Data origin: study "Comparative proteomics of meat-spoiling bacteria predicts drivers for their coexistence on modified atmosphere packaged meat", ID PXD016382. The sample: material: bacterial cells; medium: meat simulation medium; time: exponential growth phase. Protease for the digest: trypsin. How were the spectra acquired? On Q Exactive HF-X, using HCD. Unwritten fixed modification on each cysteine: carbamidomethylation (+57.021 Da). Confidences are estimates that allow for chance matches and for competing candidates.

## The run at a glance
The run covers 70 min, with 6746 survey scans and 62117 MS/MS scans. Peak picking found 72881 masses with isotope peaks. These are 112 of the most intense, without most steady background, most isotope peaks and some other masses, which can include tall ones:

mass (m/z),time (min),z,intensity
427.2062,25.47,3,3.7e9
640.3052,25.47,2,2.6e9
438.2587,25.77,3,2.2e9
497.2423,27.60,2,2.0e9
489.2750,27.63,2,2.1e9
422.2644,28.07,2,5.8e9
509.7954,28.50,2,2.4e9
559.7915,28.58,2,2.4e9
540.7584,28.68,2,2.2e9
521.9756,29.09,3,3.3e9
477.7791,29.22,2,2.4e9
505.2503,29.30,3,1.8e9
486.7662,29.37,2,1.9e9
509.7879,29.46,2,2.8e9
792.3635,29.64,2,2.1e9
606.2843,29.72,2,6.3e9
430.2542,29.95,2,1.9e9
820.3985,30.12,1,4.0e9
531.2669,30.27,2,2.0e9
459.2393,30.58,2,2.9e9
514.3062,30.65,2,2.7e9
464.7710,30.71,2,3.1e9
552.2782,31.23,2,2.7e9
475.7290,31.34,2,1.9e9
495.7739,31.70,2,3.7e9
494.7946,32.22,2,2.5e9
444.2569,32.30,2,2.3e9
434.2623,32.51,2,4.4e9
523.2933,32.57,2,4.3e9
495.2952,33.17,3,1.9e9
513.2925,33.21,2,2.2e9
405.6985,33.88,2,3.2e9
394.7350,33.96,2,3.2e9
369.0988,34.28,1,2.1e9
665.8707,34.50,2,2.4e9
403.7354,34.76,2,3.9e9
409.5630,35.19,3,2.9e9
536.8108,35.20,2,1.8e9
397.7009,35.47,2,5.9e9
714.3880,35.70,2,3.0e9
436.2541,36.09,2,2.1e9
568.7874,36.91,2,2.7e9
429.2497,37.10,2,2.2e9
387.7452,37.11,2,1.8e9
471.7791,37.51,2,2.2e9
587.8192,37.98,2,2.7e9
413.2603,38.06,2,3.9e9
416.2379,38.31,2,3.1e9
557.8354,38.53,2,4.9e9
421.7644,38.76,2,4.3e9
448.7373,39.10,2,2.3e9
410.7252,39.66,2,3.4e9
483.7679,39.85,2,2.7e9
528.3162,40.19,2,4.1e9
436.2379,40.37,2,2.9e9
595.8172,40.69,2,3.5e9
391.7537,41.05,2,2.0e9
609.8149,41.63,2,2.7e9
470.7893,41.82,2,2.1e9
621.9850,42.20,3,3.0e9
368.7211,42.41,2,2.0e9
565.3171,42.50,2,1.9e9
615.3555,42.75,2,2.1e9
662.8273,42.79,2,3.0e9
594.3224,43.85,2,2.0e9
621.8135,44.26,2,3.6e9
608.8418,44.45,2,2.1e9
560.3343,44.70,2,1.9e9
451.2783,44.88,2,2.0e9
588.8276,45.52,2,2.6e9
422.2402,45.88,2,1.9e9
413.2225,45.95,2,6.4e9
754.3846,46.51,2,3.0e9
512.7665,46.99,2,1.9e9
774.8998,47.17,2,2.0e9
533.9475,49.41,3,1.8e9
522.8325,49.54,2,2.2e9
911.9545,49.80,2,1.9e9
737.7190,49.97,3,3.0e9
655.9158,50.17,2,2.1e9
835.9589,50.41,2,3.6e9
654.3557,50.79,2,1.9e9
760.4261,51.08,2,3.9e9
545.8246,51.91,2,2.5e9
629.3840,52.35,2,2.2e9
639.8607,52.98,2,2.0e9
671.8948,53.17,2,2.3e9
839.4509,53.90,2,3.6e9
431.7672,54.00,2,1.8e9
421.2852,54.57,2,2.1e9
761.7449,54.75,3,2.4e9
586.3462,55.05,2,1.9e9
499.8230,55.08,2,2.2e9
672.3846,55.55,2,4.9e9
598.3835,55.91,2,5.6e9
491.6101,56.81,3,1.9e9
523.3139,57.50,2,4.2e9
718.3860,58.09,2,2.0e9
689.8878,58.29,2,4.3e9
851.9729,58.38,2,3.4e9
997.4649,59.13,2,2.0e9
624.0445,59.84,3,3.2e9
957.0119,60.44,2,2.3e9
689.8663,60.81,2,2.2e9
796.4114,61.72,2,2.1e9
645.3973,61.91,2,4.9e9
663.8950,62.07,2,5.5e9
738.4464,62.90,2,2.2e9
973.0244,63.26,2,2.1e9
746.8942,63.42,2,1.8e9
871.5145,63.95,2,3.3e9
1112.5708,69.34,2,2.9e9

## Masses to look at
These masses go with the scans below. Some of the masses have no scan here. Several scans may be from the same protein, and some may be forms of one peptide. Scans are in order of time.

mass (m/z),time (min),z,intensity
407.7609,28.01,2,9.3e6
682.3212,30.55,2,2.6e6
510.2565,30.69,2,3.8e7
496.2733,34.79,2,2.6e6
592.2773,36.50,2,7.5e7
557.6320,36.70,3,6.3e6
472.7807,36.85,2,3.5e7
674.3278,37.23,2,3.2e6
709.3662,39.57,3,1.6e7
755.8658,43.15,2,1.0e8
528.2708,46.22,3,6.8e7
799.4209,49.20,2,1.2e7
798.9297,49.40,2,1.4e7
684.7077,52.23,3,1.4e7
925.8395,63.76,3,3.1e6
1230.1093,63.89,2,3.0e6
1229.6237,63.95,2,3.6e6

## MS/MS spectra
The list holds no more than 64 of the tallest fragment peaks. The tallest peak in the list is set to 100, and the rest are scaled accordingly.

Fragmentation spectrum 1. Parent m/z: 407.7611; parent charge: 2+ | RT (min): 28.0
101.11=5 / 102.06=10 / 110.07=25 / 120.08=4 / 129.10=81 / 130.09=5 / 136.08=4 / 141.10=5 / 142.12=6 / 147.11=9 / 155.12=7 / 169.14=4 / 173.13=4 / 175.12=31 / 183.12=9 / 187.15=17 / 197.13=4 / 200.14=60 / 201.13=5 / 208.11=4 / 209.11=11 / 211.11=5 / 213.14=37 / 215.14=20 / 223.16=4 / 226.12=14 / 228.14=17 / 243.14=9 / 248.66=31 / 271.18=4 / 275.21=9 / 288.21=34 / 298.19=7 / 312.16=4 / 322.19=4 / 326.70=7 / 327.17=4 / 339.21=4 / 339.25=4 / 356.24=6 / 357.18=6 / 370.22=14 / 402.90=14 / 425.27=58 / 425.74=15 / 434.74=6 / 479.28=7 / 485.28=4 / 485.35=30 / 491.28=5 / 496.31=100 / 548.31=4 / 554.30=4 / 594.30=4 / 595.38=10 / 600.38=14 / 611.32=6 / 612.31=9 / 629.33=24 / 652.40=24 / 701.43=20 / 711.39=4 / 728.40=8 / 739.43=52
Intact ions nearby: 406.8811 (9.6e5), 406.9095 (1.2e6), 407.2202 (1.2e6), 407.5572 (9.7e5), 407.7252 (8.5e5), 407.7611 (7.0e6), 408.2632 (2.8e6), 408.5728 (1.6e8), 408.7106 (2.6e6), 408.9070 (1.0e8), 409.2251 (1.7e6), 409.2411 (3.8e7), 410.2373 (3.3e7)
Proposed sequence: LTDPIKK, 80%
Source protein: Beta-lactamase-related domain-containing protein (CKN69_05765, A0A7Z8CYU7), if the peptide is right
Peaks accounted for: 147.11 = y(1)+ | 275.21 = y(2)+ | 485.35 = y(4)+ | 600.38 = y(5)+ | 701.43 = y(6)+ | 215.14 = b(2)+ | 129.10 = y(1)-H2O+ | 130.09 = y(1)-NH3+ | 197.13 = b(2)-H2O+ | 312.16 = b(3)-H2O+ | 187.15 = a(2)+ | 101.11 = immonium K
Looks chimeric with: KNIESGVAHIR, charge 3, m/z 408.57; its peaks: 175.12 = y(1)+ | 288.21 = y(2)+ | 356.24 = b(3)+ | 425.27 = y(3)+ | 485.28 = b(4)+ | 496.31 = y(4)+ | 595.38 = y(5)+ | 629.33 = b(6)+ | 652.40 = y(6)+ | 728.40 = b(7)+ | 739.43 = y(7)+

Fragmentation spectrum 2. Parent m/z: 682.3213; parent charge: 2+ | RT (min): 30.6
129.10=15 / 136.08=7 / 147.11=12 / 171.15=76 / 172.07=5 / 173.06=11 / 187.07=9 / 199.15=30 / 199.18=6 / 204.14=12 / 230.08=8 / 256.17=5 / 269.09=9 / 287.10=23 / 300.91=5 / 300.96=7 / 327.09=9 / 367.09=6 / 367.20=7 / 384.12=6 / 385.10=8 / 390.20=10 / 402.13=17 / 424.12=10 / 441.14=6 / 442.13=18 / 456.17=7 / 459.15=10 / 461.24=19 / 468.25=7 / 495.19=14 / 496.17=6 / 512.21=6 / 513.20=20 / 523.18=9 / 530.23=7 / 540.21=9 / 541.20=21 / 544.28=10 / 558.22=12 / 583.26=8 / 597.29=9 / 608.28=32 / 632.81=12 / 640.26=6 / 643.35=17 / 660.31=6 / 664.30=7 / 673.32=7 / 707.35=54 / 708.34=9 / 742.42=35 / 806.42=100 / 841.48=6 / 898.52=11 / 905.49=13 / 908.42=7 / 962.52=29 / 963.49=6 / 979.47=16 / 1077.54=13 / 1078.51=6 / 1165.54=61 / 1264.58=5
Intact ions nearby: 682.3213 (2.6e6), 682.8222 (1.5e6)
Proposed sequence: DGNDGVVVM[Oxidation]ANEK, 99%
Source protein: Beta-lactamase-related domain-containing protein (CKN69_05765, A0A7Z8CYU7)
Peaks accounted for: 147.11 = y(1)+ | 390.20 = y(3)+ | 461.24 = y(4)+ | 608.28 = y(5)+ | 707.35 = y(6)+ | 806.42 = y(7)+ | 905.49 = y(8)+ | 962.52 = y(9)+ | 1077.54 = y(10)+ | 173.06 = b(2)+ | 287.10 = b(3)+ | 402.13 = b(4)+ | 459.15 = b(5)+ | 558.22 = b(6)+ | 129.10 = y(1)-H2O+ | 544.28 = y(5)-CH4SO+ | 643.35 = y(6)-CH4SO+ | 742.42 = y(7)-CH4SO+ | 841.48 = y(8)-CH4SO+ | 269.09 = b(3)-H2O+ | 384.12 = b(4)-H2O+ | 385.10 = b(4)-NH3+ | 441.14 = b(5)-H2O+ | 442.13 = b(5)-NH3+ | 540.21 = b(6)-H2O+ | 541.20 = b(6)-NH3+ | 640.26 = b(7)-NH3+ | 530.23 = a(6)+ | 673.32 = precursor-H2O++ | 171.15 = internal VV-CO | 172.07 = internal GN | 199.15 = internal VV | 230.08 = internal ND | 256.17 = internal GVV

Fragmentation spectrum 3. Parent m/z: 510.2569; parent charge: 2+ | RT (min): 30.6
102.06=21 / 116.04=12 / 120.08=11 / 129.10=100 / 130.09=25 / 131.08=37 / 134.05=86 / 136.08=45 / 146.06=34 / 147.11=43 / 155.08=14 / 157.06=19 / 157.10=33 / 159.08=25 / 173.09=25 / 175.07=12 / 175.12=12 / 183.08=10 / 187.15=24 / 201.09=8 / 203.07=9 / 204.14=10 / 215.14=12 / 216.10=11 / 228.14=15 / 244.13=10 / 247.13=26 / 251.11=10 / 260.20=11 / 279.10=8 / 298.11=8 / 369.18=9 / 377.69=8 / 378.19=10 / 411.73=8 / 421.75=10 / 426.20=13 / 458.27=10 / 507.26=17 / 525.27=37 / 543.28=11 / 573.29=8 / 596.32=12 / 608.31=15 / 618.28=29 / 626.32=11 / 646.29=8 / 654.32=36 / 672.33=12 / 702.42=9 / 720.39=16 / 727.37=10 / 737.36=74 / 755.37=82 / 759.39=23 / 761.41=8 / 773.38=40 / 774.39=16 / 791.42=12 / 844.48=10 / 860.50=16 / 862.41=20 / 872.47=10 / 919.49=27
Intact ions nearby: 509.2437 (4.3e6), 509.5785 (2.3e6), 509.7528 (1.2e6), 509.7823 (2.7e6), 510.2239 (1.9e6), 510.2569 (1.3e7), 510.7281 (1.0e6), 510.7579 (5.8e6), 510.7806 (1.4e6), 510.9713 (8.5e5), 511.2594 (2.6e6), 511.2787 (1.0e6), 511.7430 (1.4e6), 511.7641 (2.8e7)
Proposed sequence: EADKVETID, 99%
Source protein: Beta-lactamase-related domain-containing protein (CKN69_05765, A0A7Z8CYU7)
Peaks accounted for: 134.05 = y(1)+ | 247.13 = y(2)+ | 201.09 = b(2)+ | 543.28 = b(5)+ | 672.33 = b(6)+ | 773.38 = b(7)+ | 116.04 = y(1)-H2O+ | 183.08 = b(2)-H2O+ | 298.11 = b(3)-H2O+ | 426.20 = b(4)-H2O+ | 525.27 = b(5)-H2O+ | 654.32 = b(6)-H2O+ | 755.37 = b(7)-H2O+ | 378.19 = b(7)-H2O++ | 102.06 = a(1)+ | 173.09 = a(2)+ | 458.27 = internal KVET
Looks chimeric with: VGAATETELK, charge 2, m/z 509.78; its peaks: 147.11 = y(1)+ | 157.10 = b(2)+ | 228.14 = b(3)+ | 260.20 = y(2)+ | 720.39 = y(6)+ | 791.42 = y(7)+ | 919.49 = y(9)+

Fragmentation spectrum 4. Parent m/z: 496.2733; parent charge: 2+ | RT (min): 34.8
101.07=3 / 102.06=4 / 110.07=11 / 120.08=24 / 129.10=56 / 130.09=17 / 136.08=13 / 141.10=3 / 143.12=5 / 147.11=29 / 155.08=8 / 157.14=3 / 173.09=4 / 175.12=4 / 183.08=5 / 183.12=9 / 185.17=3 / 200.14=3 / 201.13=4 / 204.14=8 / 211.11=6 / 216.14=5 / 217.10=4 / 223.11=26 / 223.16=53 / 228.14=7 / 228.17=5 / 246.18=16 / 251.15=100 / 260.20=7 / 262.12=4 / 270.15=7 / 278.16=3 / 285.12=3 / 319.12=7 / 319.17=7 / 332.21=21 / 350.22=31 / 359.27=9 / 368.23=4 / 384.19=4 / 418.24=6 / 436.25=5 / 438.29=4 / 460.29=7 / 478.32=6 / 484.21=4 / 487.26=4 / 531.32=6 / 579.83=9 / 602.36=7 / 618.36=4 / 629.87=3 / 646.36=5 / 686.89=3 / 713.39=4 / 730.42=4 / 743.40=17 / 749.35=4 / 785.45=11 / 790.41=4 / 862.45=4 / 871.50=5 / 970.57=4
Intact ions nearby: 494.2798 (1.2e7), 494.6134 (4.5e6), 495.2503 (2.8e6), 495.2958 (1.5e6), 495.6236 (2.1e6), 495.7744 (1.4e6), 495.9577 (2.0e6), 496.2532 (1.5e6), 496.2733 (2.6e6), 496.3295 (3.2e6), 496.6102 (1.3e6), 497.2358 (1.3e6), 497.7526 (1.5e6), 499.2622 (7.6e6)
Proposed sequence: FNQALVDGK, 99%
Source protein: Beta-lactamase-related domain-containing protein (CKN69_05765, A0A7Z8CYU7)
Peaks accounted for: 147.11 = y(1)+ | 204.14 = y(2)+ | 319.17 = y(3)+ | 418.24 = y(4)+ | 531.32 = y(5)+ | 602.36 = y(6)+ | 730.42 = y(7)+ | 262.12 = b(2)+ | 129.10 = y(1)-H2O+ | 130.09 = y(1)-NH3+ | 713.39 = y(7)-NH3+ | 487.26 = precursor-H2O++ | 101.07 = immonium Q | 120.08 = immonium F

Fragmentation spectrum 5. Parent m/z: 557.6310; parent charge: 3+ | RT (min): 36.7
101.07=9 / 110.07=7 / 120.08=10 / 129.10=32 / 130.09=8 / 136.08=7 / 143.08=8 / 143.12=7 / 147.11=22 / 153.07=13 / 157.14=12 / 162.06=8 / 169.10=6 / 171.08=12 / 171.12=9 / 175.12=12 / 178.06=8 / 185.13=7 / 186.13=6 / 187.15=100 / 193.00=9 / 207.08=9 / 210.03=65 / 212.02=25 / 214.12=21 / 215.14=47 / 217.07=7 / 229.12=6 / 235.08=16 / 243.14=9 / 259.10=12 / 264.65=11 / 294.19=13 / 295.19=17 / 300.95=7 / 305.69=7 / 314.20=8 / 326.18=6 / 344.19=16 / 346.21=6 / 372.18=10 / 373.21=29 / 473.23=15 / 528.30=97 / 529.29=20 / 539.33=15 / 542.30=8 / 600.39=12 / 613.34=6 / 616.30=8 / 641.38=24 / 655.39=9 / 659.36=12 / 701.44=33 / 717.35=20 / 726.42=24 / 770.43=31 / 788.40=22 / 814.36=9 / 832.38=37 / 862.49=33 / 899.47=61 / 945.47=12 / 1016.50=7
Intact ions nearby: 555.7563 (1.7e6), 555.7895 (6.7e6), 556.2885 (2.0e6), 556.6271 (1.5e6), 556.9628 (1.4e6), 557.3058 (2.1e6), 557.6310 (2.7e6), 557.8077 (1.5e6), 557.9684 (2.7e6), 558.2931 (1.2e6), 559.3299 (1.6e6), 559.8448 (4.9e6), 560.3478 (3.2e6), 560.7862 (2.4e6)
Proposed sequence: LKENGLALDTNEPEK, 99%
Source protein: Beta-lactamase-related domain-containing protein (CKN69_05765, A0A7Z8CYU7)
Peaks accounted for: 147.11 = y(1)+ | 373.21 = y(3)+ | 616.30 = y(5)+ | 717.35 = y(6)+ | 832.38 = y(7)+ | 945.47 = y(8)+ | 473.23 = y(8)++ | 1016.50 = y(9)+ | 542.30 = b(5)+ | 655.39 = b(6)+ | 726.42 = b(7)+ | 528.30 = b(10)++ | 129.10 = y(1)-H2O+ | 130.09 = y(1)-NH3+ | 814.36 = y(7)-H2O+
Looks chimeric with: TLEELPANAR, charge 2, m/z 557.31; its peaks: 175.12 = y(1)+ | 215.14 = b(2)+ | 344.19 = b(3)+ | 641.38 = y(6)+ | 770.43 = y(7)+ | 899.47 = y(8)+

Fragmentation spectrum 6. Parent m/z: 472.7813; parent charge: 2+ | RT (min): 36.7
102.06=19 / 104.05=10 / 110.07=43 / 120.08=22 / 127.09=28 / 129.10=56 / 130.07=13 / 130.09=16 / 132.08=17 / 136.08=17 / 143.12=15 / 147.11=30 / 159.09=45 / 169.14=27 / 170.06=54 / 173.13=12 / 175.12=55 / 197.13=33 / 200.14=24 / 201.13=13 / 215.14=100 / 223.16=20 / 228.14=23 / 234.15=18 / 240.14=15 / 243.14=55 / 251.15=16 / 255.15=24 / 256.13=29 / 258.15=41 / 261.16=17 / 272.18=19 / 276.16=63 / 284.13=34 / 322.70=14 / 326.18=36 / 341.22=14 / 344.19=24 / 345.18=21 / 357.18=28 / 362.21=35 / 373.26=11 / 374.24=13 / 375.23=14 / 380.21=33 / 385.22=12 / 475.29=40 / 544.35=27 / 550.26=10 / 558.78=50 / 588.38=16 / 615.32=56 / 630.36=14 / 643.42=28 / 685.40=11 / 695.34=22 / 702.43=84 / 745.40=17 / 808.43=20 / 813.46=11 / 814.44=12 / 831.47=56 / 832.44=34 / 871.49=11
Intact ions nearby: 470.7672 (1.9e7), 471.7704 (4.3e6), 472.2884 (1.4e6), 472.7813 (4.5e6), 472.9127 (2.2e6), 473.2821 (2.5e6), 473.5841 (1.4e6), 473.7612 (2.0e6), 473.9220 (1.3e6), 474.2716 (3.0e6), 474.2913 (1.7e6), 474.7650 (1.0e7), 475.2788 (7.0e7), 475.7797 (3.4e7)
Proposed sequence: IENLIQSK, 99%
Source protein: Beta-lactamase-related domain-containing protein (CKN69_05765, A0A7Z8CYU7)
Peaks accounted for: 147.11 = y(1)+ | 234.15 = y(2)+ | 362.21 = y(3)+ | 475.29 = y(4)+ | 588.38 = y(5)+ | 702.43 = y(6)+ | 831.47 = y(7)+ | 243.14 = b(2)+ | 357.18 = b(3)+ | 129.10 = y(1)-H2O+ | 130.09 = y(1)-NH3+ | 344.19 = y(3)-H2O+ | 345.18 = y(3)-NH3+ | 685.40 = y(6)-NH3+ | 813.46 = y(7)-H2O+ | 814.44 = y(7)-NH3+ | 215.14 = a(2)+ | 341.22 = internal NLI | 102.06 = immonium E

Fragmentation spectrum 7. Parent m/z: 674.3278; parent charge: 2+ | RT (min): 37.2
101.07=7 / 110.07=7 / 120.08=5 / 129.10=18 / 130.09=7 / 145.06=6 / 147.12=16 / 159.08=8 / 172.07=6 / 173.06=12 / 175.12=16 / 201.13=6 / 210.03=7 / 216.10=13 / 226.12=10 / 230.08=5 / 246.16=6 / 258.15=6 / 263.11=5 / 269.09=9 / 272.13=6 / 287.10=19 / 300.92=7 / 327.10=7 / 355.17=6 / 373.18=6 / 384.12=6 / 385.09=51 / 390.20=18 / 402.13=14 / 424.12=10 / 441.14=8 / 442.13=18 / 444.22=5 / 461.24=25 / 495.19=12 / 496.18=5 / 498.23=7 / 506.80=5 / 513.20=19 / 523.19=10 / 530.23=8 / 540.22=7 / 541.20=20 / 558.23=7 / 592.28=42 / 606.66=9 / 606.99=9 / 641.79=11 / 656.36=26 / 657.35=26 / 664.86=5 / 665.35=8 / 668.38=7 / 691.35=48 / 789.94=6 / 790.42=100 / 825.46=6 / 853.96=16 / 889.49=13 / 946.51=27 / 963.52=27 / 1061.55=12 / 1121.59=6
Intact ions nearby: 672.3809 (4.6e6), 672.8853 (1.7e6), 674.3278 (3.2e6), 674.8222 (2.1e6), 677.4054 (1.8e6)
Relative to scan 2, the neutral mass is about 15.99 Da lighter. The peaks in common include that scan's b(2)+, b(3)+, b(4)+, b(6)+, y(1)+, y(3)+ and y(4)+. Moved by the same mass: scan 2's y(5)+ to 592.28, y(6)+ to 691.35, y(7)+ to 790.42, y(8)+ to 889.49, y(9)+ to 946.51.
Proposed sequence: DGNDGVVVMANEK, 90%
Source protein: Beta-lactamase-related domain-containing protein (CKN69_05765, A0A7Z8CYU7)
Peaks accounted for: 147.12 = y(1)+ | 390.20 = y(3)+ | 461.24 = y(4)+ | 592.28 = y(5)+ | 691.35 = y(6)+ | 790.42 = y(7)+ | 889.49 = y(8)+ | 946.51 = y(9)+ | 1061.55 = y(10)+ | 173.06 = b(2)+ | 287.10 = b(3)+ | 402.13 = b(4)+ | 558.23 = b(6)+ | 129.10 = y(1)-H2O+ | 130.09 = y(1)-NH3+ | 258.15 = y(2)-H2O+ | 373.18 = y(3)-NH3+ | 444.22 = y(4)-NH3+ | 269.09 = b(3)-H2O+ | 384.12 = b(4)-H2O+ | 441.14 = b(5)-H2O+ | 442.13 = b(5)-NH3+ | 540.22 = b(6)-H2O+ | 541.20 = b(6)-NH3+ | 145.06 = a(2)+ | 530.23 = a(6)+ | 172.07 = internal GN | 230.08 = internal ND | 272.13 = internal DGV

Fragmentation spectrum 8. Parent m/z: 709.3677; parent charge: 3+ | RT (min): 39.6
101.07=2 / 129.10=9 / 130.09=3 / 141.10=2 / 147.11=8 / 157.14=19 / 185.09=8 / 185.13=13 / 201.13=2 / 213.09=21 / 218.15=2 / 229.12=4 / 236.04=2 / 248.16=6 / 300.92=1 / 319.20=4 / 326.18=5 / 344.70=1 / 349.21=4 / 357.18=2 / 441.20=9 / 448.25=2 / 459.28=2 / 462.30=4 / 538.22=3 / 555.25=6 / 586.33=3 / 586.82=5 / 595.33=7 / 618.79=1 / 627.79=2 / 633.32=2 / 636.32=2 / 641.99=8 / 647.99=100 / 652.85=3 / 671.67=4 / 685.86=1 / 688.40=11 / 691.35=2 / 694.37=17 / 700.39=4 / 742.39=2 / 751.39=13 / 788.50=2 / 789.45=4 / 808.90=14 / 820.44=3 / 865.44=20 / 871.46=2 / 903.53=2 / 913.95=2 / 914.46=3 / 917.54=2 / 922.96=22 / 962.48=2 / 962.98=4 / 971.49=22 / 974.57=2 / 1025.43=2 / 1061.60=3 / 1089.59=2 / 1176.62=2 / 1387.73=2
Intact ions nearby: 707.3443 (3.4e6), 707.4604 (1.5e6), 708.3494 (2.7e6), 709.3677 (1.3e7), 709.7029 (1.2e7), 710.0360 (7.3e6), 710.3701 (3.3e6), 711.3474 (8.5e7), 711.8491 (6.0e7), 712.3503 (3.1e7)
Proposed sequence: LAPDLDNPNSGDKTPELTTK, 99%
Source protein: Beta-lactamase-related domain-containing protein (CKN69_05765, A0A7Z8CYU7)
Peaks accounted for: 147.11 = y(1)+ | 248.16 = y(2)+ | 349.21 = y(3)+ | 462.30 = y(4)+ | 688.40 = y(6)+ | 344.70 = y(6)++ | 789.45 = y(7)+ | 917.54 = y(8)+ | 459.28 = y(8)++ | 1089.59 = y(10)+ | 1176.62 = y(11)+ | 1387.73 = y(13)+ | 694.37 = y(13)++ | 751.39 = y(14)++ | 808.90 = y(15)++ | 865.44 = y(16)++ | 922.96 = y(17)++ | 971.49 = y(18)++ | 647.99 = y(18)+++ | 671.67 = y(19)+++ | 185.13 = b(2)+ | 129.10 = y(1)-H2O+ | 130.09 = y(1)-NH3+ | 742.39 = y(14)-H2O++ | 913.95 = y(17)-H2O++ | 962.48 = y(18)-H2O++ | 962.98 = y(18)-NH3++ | 157.14 = a(2)+ | 185.09 = internal PD-CO | 201.13 = internal DL-CO | 213.09 = internal PD | 229.12 = internal DL | 326.18 = internal PDL | 441.20 = internal PDLD | 555.25 = internal PDLDN | 914.46 = y(17)-H2O++ 13C

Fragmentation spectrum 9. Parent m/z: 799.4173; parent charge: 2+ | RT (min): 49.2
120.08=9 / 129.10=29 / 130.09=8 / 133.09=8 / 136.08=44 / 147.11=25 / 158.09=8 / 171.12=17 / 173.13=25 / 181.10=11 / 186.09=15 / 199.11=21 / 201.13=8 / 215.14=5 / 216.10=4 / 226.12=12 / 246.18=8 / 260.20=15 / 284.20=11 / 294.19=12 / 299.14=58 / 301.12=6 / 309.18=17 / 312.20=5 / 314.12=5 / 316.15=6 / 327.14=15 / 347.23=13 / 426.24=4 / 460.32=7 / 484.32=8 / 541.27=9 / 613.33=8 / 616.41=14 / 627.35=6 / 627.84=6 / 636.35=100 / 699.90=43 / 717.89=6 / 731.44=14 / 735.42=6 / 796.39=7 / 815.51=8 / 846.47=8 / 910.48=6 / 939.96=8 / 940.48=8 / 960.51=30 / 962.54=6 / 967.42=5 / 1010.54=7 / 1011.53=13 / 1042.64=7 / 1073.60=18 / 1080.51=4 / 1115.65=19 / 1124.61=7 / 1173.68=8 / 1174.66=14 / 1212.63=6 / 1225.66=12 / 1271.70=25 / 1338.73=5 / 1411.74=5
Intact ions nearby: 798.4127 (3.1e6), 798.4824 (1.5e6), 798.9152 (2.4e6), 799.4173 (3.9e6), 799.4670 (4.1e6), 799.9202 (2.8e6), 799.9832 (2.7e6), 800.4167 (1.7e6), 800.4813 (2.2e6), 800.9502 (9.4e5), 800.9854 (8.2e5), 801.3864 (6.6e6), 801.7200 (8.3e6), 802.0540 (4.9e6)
Proposed sequence: YYPTINDN[Deamidated]GVITVK, 99%
Source protein: Beta-lactamase-related domain-containing protein (CKN69_05765, A0A7Z8CYU7)
Peaks accounted for: 147.11 = y(1)+ | 246.18 = y(2)+ | 347.23 = y(3)+ | 460.32 = y(4)+ | 616.41 = y(6)+ | 731.44 = y(7)+ | 846.47 = y(8)+ | 960.51 = y(9)+ | 1073.60 = y(10)+ | 1174.66 = y(11)+ | 1271.70 = y(12)+ | 636.35 = y(12)++ | 717.89 = y(13)++ | 327.14 = b(2)+ | 129.10 = y(1)-H2O+ | 130.09 = y(1)-NH3+ | 627.35 = y(12)-H2O++ | 627.84 = y(12)-NH3++ | 299.14 = a(2)+ | 171.12 = internal PT-CO | 173.13 = internal TV-CO | 181.10 = internal PT-H2O | 199.11 = internal PT | 201.13 = internal TV | 215.14 = internal TI | 294.19 = internal PTI-H2O | 312.20 = internal PTI | 426.24 = internal PTIN | 541.27 = internal PTIND | 136.08 = immonium Y

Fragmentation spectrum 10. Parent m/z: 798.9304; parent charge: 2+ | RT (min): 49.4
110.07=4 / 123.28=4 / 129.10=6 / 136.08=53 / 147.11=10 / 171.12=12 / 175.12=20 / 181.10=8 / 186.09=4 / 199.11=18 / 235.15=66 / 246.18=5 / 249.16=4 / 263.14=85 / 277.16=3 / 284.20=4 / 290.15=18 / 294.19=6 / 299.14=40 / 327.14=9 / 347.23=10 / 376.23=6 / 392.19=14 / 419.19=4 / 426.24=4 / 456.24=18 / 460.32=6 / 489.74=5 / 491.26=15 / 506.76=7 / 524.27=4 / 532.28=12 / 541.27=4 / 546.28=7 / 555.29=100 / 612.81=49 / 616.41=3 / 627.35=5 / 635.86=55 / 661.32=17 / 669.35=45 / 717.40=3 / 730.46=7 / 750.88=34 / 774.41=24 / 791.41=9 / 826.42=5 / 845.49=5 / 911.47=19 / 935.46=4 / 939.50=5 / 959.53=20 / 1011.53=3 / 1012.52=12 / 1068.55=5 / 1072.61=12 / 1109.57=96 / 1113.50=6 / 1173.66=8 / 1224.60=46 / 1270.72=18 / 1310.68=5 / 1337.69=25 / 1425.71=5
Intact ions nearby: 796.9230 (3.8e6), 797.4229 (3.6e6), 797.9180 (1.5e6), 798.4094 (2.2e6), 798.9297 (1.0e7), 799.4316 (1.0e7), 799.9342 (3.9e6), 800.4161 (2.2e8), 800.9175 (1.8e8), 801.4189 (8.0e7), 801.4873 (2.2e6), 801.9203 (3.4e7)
Compared with scan 9, the neutral mass is about 0.97 Da lighter. Recurring here: that scan's b(2)+, y(1)+, y(2)+, y(3)+, y(4)+ and y(6)+. Moved by the same mass: scan 9's y(7)+ to 730.46, y(8)+ to 845.49, y(9)+ to 959.53, y(10)+ to 1072.61, y(11)+ to 1173.66.
Proposed sequence: YYPTINDNGVITVK, 99%
Source protein: Beta-lactamase-related domain-containing protein (CKN69_05765, A0A7Z8CYU7)
Peaks accounted for: 147.11 = y(1)+ | 246.18 = y(2)+ | 347.23 = y(3)+ | 460.32 = y(4)+ | 616.41 = y(6)+ | 730.46 = y(7)+ | 845.49 = y(8)+ | 959.53 = y(9)+ | 1072.61 = y(10)+ | 1173.66 = y(11)+ | 1270.72 = y(12)+ | 635.86 = y(12)++ | 717.40 = y(13)++ | 327.14 = b(2)+ | 129.10 = y(1)-H2O+ | 627.35 = y(12)-NH3++ | 299.14 = a(2)+ | 426.24 = internal PTIN | 541.27 = internal PTIND | 136.08 = immonium Y

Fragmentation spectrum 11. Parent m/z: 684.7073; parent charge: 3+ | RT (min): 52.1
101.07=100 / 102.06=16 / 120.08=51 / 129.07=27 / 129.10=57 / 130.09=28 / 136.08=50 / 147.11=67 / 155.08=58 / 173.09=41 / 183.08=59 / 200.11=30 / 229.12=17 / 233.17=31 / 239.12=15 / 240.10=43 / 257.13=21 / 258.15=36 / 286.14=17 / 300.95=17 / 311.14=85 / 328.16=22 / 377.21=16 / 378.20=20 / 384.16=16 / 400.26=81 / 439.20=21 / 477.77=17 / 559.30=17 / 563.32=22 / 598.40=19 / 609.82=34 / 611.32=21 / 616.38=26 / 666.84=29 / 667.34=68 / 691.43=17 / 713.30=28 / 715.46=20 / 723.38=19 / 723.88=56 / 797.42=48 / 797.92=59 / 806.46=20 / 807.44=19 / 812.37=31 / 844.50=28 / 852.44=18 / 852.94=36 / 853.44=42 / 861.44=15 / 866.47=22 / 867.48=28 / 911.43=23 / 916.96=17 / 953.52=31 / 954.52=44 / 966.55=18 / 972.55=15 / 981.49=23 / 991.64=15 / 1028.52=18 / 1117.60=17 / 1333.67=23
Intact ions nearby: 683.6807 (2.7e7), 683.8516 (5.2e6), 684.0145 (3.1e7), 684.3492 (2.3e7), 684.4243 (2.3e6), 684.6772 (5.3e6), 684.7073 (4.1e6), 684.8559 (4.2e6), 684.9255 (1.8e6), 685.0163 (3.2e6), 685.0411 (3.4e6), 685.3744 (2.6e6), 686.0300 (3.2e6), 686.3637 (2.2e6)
Proposed sequence: TGQQVTHTGAVQEVLDQLK, 60%
Source protein: Beta-lactamase-related domain-containing protein (CKN69_05765, A0A7Z8CYU7), if the peptide is right
Peaks accounted for: 147.11 = y(1)+ | 616.38 = y(5)+ | 972.55 = y(8)+ | 981.49 = b(10)+ | 130.09 = y(1)-NH3+ | 954.52 = y(8)-H2O+ | 477.77 = y(8)-H2O++

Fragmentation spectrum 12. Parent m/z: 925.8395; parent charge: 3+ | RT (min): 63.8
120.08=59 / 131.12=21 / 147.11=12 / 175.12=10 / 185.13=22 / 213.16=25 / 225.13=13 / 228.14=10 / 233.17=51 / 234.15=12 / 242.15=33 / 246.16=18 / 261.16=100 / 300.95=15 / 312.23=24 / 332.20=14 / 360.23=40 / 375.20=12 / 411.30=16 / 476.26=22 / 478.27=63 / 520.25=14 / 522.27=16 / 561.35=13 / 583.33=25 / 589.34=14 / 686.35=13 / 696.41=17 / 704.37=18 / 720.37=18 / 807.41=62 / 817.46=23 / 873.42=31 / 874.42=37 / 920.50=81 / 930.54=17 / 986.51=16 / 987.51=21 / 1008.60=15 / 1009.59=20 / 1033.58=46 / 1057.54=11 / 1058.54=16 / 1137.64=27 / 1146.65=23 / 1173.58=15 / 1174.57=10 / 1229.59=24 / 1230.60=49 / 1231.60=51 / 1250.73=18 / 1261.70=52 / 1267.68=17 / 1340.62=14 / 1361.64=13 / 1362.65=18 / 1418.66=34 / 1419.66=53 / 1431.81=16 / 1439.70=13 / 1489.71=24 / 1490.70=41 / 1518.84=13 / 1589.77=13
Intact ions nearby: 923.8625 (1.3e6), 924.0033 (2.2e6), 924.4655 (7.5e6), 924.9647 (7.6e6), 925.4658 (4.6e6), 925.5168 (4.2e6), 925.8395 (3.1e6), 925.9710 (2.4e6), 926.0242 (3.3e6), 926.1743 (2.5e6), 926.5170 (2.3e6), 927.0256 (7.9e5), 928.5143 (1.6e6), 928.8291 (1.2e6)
Proposed sequence: LQGGQADSPLLEDSLIEAQLLGEHLK selected as M+1, 85%
Source protein: Histidine phosphatase family protein (CKN69_11430, A0A5F0MCY0)
Peaks accounted for: 147.11 = y(1)+ | 583.33 = y(5)+ | 696.41 = y(6)+ | 1008.60 = y(9)+ | 1137.64 = y(10)+ | 1250.73 = y(11)+ | 242.15 = b(2)+ | 225.13 = b(2)-NH3+

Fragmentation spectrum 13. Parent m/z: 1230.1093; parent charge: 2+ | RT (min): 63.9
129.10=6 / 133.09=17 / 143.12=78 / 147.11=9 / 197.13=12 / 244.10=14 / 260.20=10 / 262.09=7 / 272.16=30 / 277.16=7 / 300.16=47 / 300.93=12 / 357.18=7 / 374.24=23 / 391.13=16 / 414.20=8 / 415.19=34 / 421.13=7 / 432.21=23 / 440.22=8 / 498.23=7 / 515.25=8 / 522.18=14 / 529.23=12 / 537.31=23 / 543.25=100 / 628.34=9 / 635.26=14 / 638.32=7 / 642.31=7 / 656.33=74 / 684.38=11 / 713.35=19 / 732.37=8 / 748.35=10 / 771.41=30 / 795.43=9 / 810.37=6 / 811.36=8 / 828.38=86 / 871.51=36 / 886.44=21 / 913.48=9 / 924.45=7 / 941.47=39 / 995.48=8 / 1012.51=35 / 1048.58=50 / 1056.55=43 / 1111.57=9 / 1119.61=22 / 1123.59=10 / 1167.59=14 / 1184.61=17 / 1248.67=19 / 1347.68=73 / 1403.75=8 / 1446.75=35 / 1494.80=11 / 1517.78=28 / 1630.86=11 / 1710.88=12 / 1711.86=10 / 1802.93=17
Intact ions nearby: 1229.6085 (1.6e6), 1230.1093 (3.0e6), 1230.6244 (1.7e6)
Proposed sequence: TCEMLLSEFVEAPGVTYVDGLK selected as M+1, 90%
Source protein: Histidine phosphatase family protein (CKN69_11430, A0A5F0MCY0)
Peaks accounted for: 147.11 = y(1)+ | 260.20 = y(2)+ | 795.43 = y(7)+ | 1048.58 = y(10)+ | 1119.61 = y(11)+ | 1248.67 = y(12)+ | 1494.80 = y(14)+ | 1710.88 = y(16)+ | 262.09 = b(2)+ | 391.13 = b(3)+ | 522.18 = b(4)+ | 635.26 = b(5)+ | 748.35 = b(6)+ | 129.10 = y(1)-H2O+

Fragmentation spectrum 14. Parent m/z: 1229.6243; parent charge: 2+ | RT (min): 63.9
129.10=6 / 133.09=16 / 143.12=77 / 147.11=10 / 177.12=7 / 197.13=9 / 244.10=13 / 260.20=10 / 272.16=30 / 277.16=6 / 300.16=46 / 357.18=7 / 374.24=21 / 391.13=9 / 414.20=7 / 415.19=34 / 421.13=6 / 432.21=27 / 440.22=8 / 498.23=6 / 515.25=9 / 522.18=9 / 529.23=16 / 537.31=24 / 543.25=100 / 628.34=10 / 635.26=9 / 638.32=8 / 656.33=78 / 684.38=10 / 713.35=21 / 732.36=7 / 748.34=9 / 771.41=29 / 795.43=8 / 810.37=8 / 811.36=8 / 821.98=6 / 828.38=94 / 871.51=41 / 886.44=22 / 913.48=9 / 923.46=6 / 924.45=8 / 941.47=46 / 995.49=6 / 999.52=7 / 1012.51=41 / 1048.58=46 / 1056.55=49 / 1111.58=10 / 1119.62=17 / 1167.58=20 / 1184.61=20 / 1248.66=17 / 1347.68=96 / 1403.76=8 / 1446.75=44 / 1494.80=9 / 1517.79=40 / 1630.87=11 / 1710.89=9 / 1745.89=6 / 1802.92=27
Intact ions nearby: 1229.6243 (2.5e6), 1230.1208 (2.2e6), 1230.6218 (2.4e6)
Proposed sequence: TCEMLLSEFVEAPGVTYVDGLK, 90%
Source protein: Histidine phosphatase family protein (CKN69_11430, A0A5F0MCY0)
Peaks accounted for: 147.11 = y(1)+ | 260.20 = y(2)+ | 795.43 = y(7)+ | 1048.58 = y(10)+ | 1119.62 = y(11)+ | 1248.66 = y(12)+ | 1494.80 = y(14)+ | 1710.89 = y(16)+ | 391.13 = b(3)+ | 522.18 = b(4)+ | 635.26 = b(5)+ | 748.34 = b(6)+ | 129.10 = y(1)-H2O+

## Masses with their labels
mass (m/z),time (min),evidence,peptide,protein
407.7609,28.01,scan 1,LTDPIKK (uncertain),"Beta-lactamase-related domain-containing protein (A0A7Z8CYU7), if the peptide is right"
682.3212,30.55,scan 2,DGNDGVVVM[Oxidation]ANEK,Beta-lactamase-related domain-containing protein (A0A7Z8CYU7)
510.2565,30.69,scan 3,EADKVETID,Beta-lactamase-related domain-containing protein (A0A7Z8CYU7)
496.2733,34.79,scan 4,FNQALVDGK,Beta-lactamase-related domain-containing protein (A0A7Z8CYU7)
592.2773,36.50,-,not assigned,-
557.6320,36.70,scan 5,LKENGLALDTNEPEK,Beta-lactamase-related domain-containing protein (A0A7Z8CYU7)
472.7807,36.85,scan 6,IENLIQSK,Beta-lactamase-related domain-containing protein (A0A7Z8CYU7)
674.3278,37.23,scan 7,DGNDGVVVMANEK,Beta-lactamase-related domain-containing protein (A0A7Z8CYU7)
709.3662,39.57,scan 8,LAPDLDNPNSGDKTPELTTK,Beta-lactamase-related domain-containing protein (A0A7Z8CYU7)
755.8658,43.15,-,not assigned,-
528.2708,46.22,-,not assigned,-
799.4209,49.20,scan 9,YYPTINDN[Deamidated]GVITVK,Beta-lactamase-related domain-containing protein (A0A7Z8CYU7)
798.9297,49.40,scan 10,YYPTINDNGVITVK,Beta-lactamase-related domain-containing protein (A0A7Z8CYU7)
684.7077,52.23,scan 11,TGQQVTHTGAVQEVLDQLK (uncertain),"Beta-lactamase-related domain-containing protein (A0A7Z8CYU7), if the peptide is right"
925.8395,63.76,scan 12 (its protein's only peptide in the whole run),LQGGQADSPLLEDSLIEAQLLGEHLK selected as M+1,Histidine phosphatase family protein (A0A5F0MCY0) (rests on one peptide)
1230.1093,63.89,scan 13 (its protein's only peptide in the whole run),TCEMLLSEFVEAPGVTYVDGLK selected as M+1,Histidine phosphatase family protein (A0A5F0MCY0) (rests on one peptide)
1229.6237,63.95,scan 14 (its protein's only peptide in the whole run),TCEMLLSEFVEAPGVTYVDGLK,Histidine phosphatase family protein (A0A5F0MCY0) (rests on one peptide)

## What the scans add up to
- Scans 2, 3, 4, 5, 6, 7, 8, 9 and 10: 7 peptides of Beta-lactamase-related domain-containing protein (CKN69_05765, A0A7Z8CYU7). These scans cover residues 44-86, 155-168, 300-308, 357-369 and 384-392 of its 392 residues. Scans 1 and 11 may belong here too.
- Scans 12, 13 and 14: 2 peptides of Histidine phosphatase family protein (CKN69_11430, A0A5F0MCY0). These scans cover residues 20-45 and 63-84 of its 208 residues.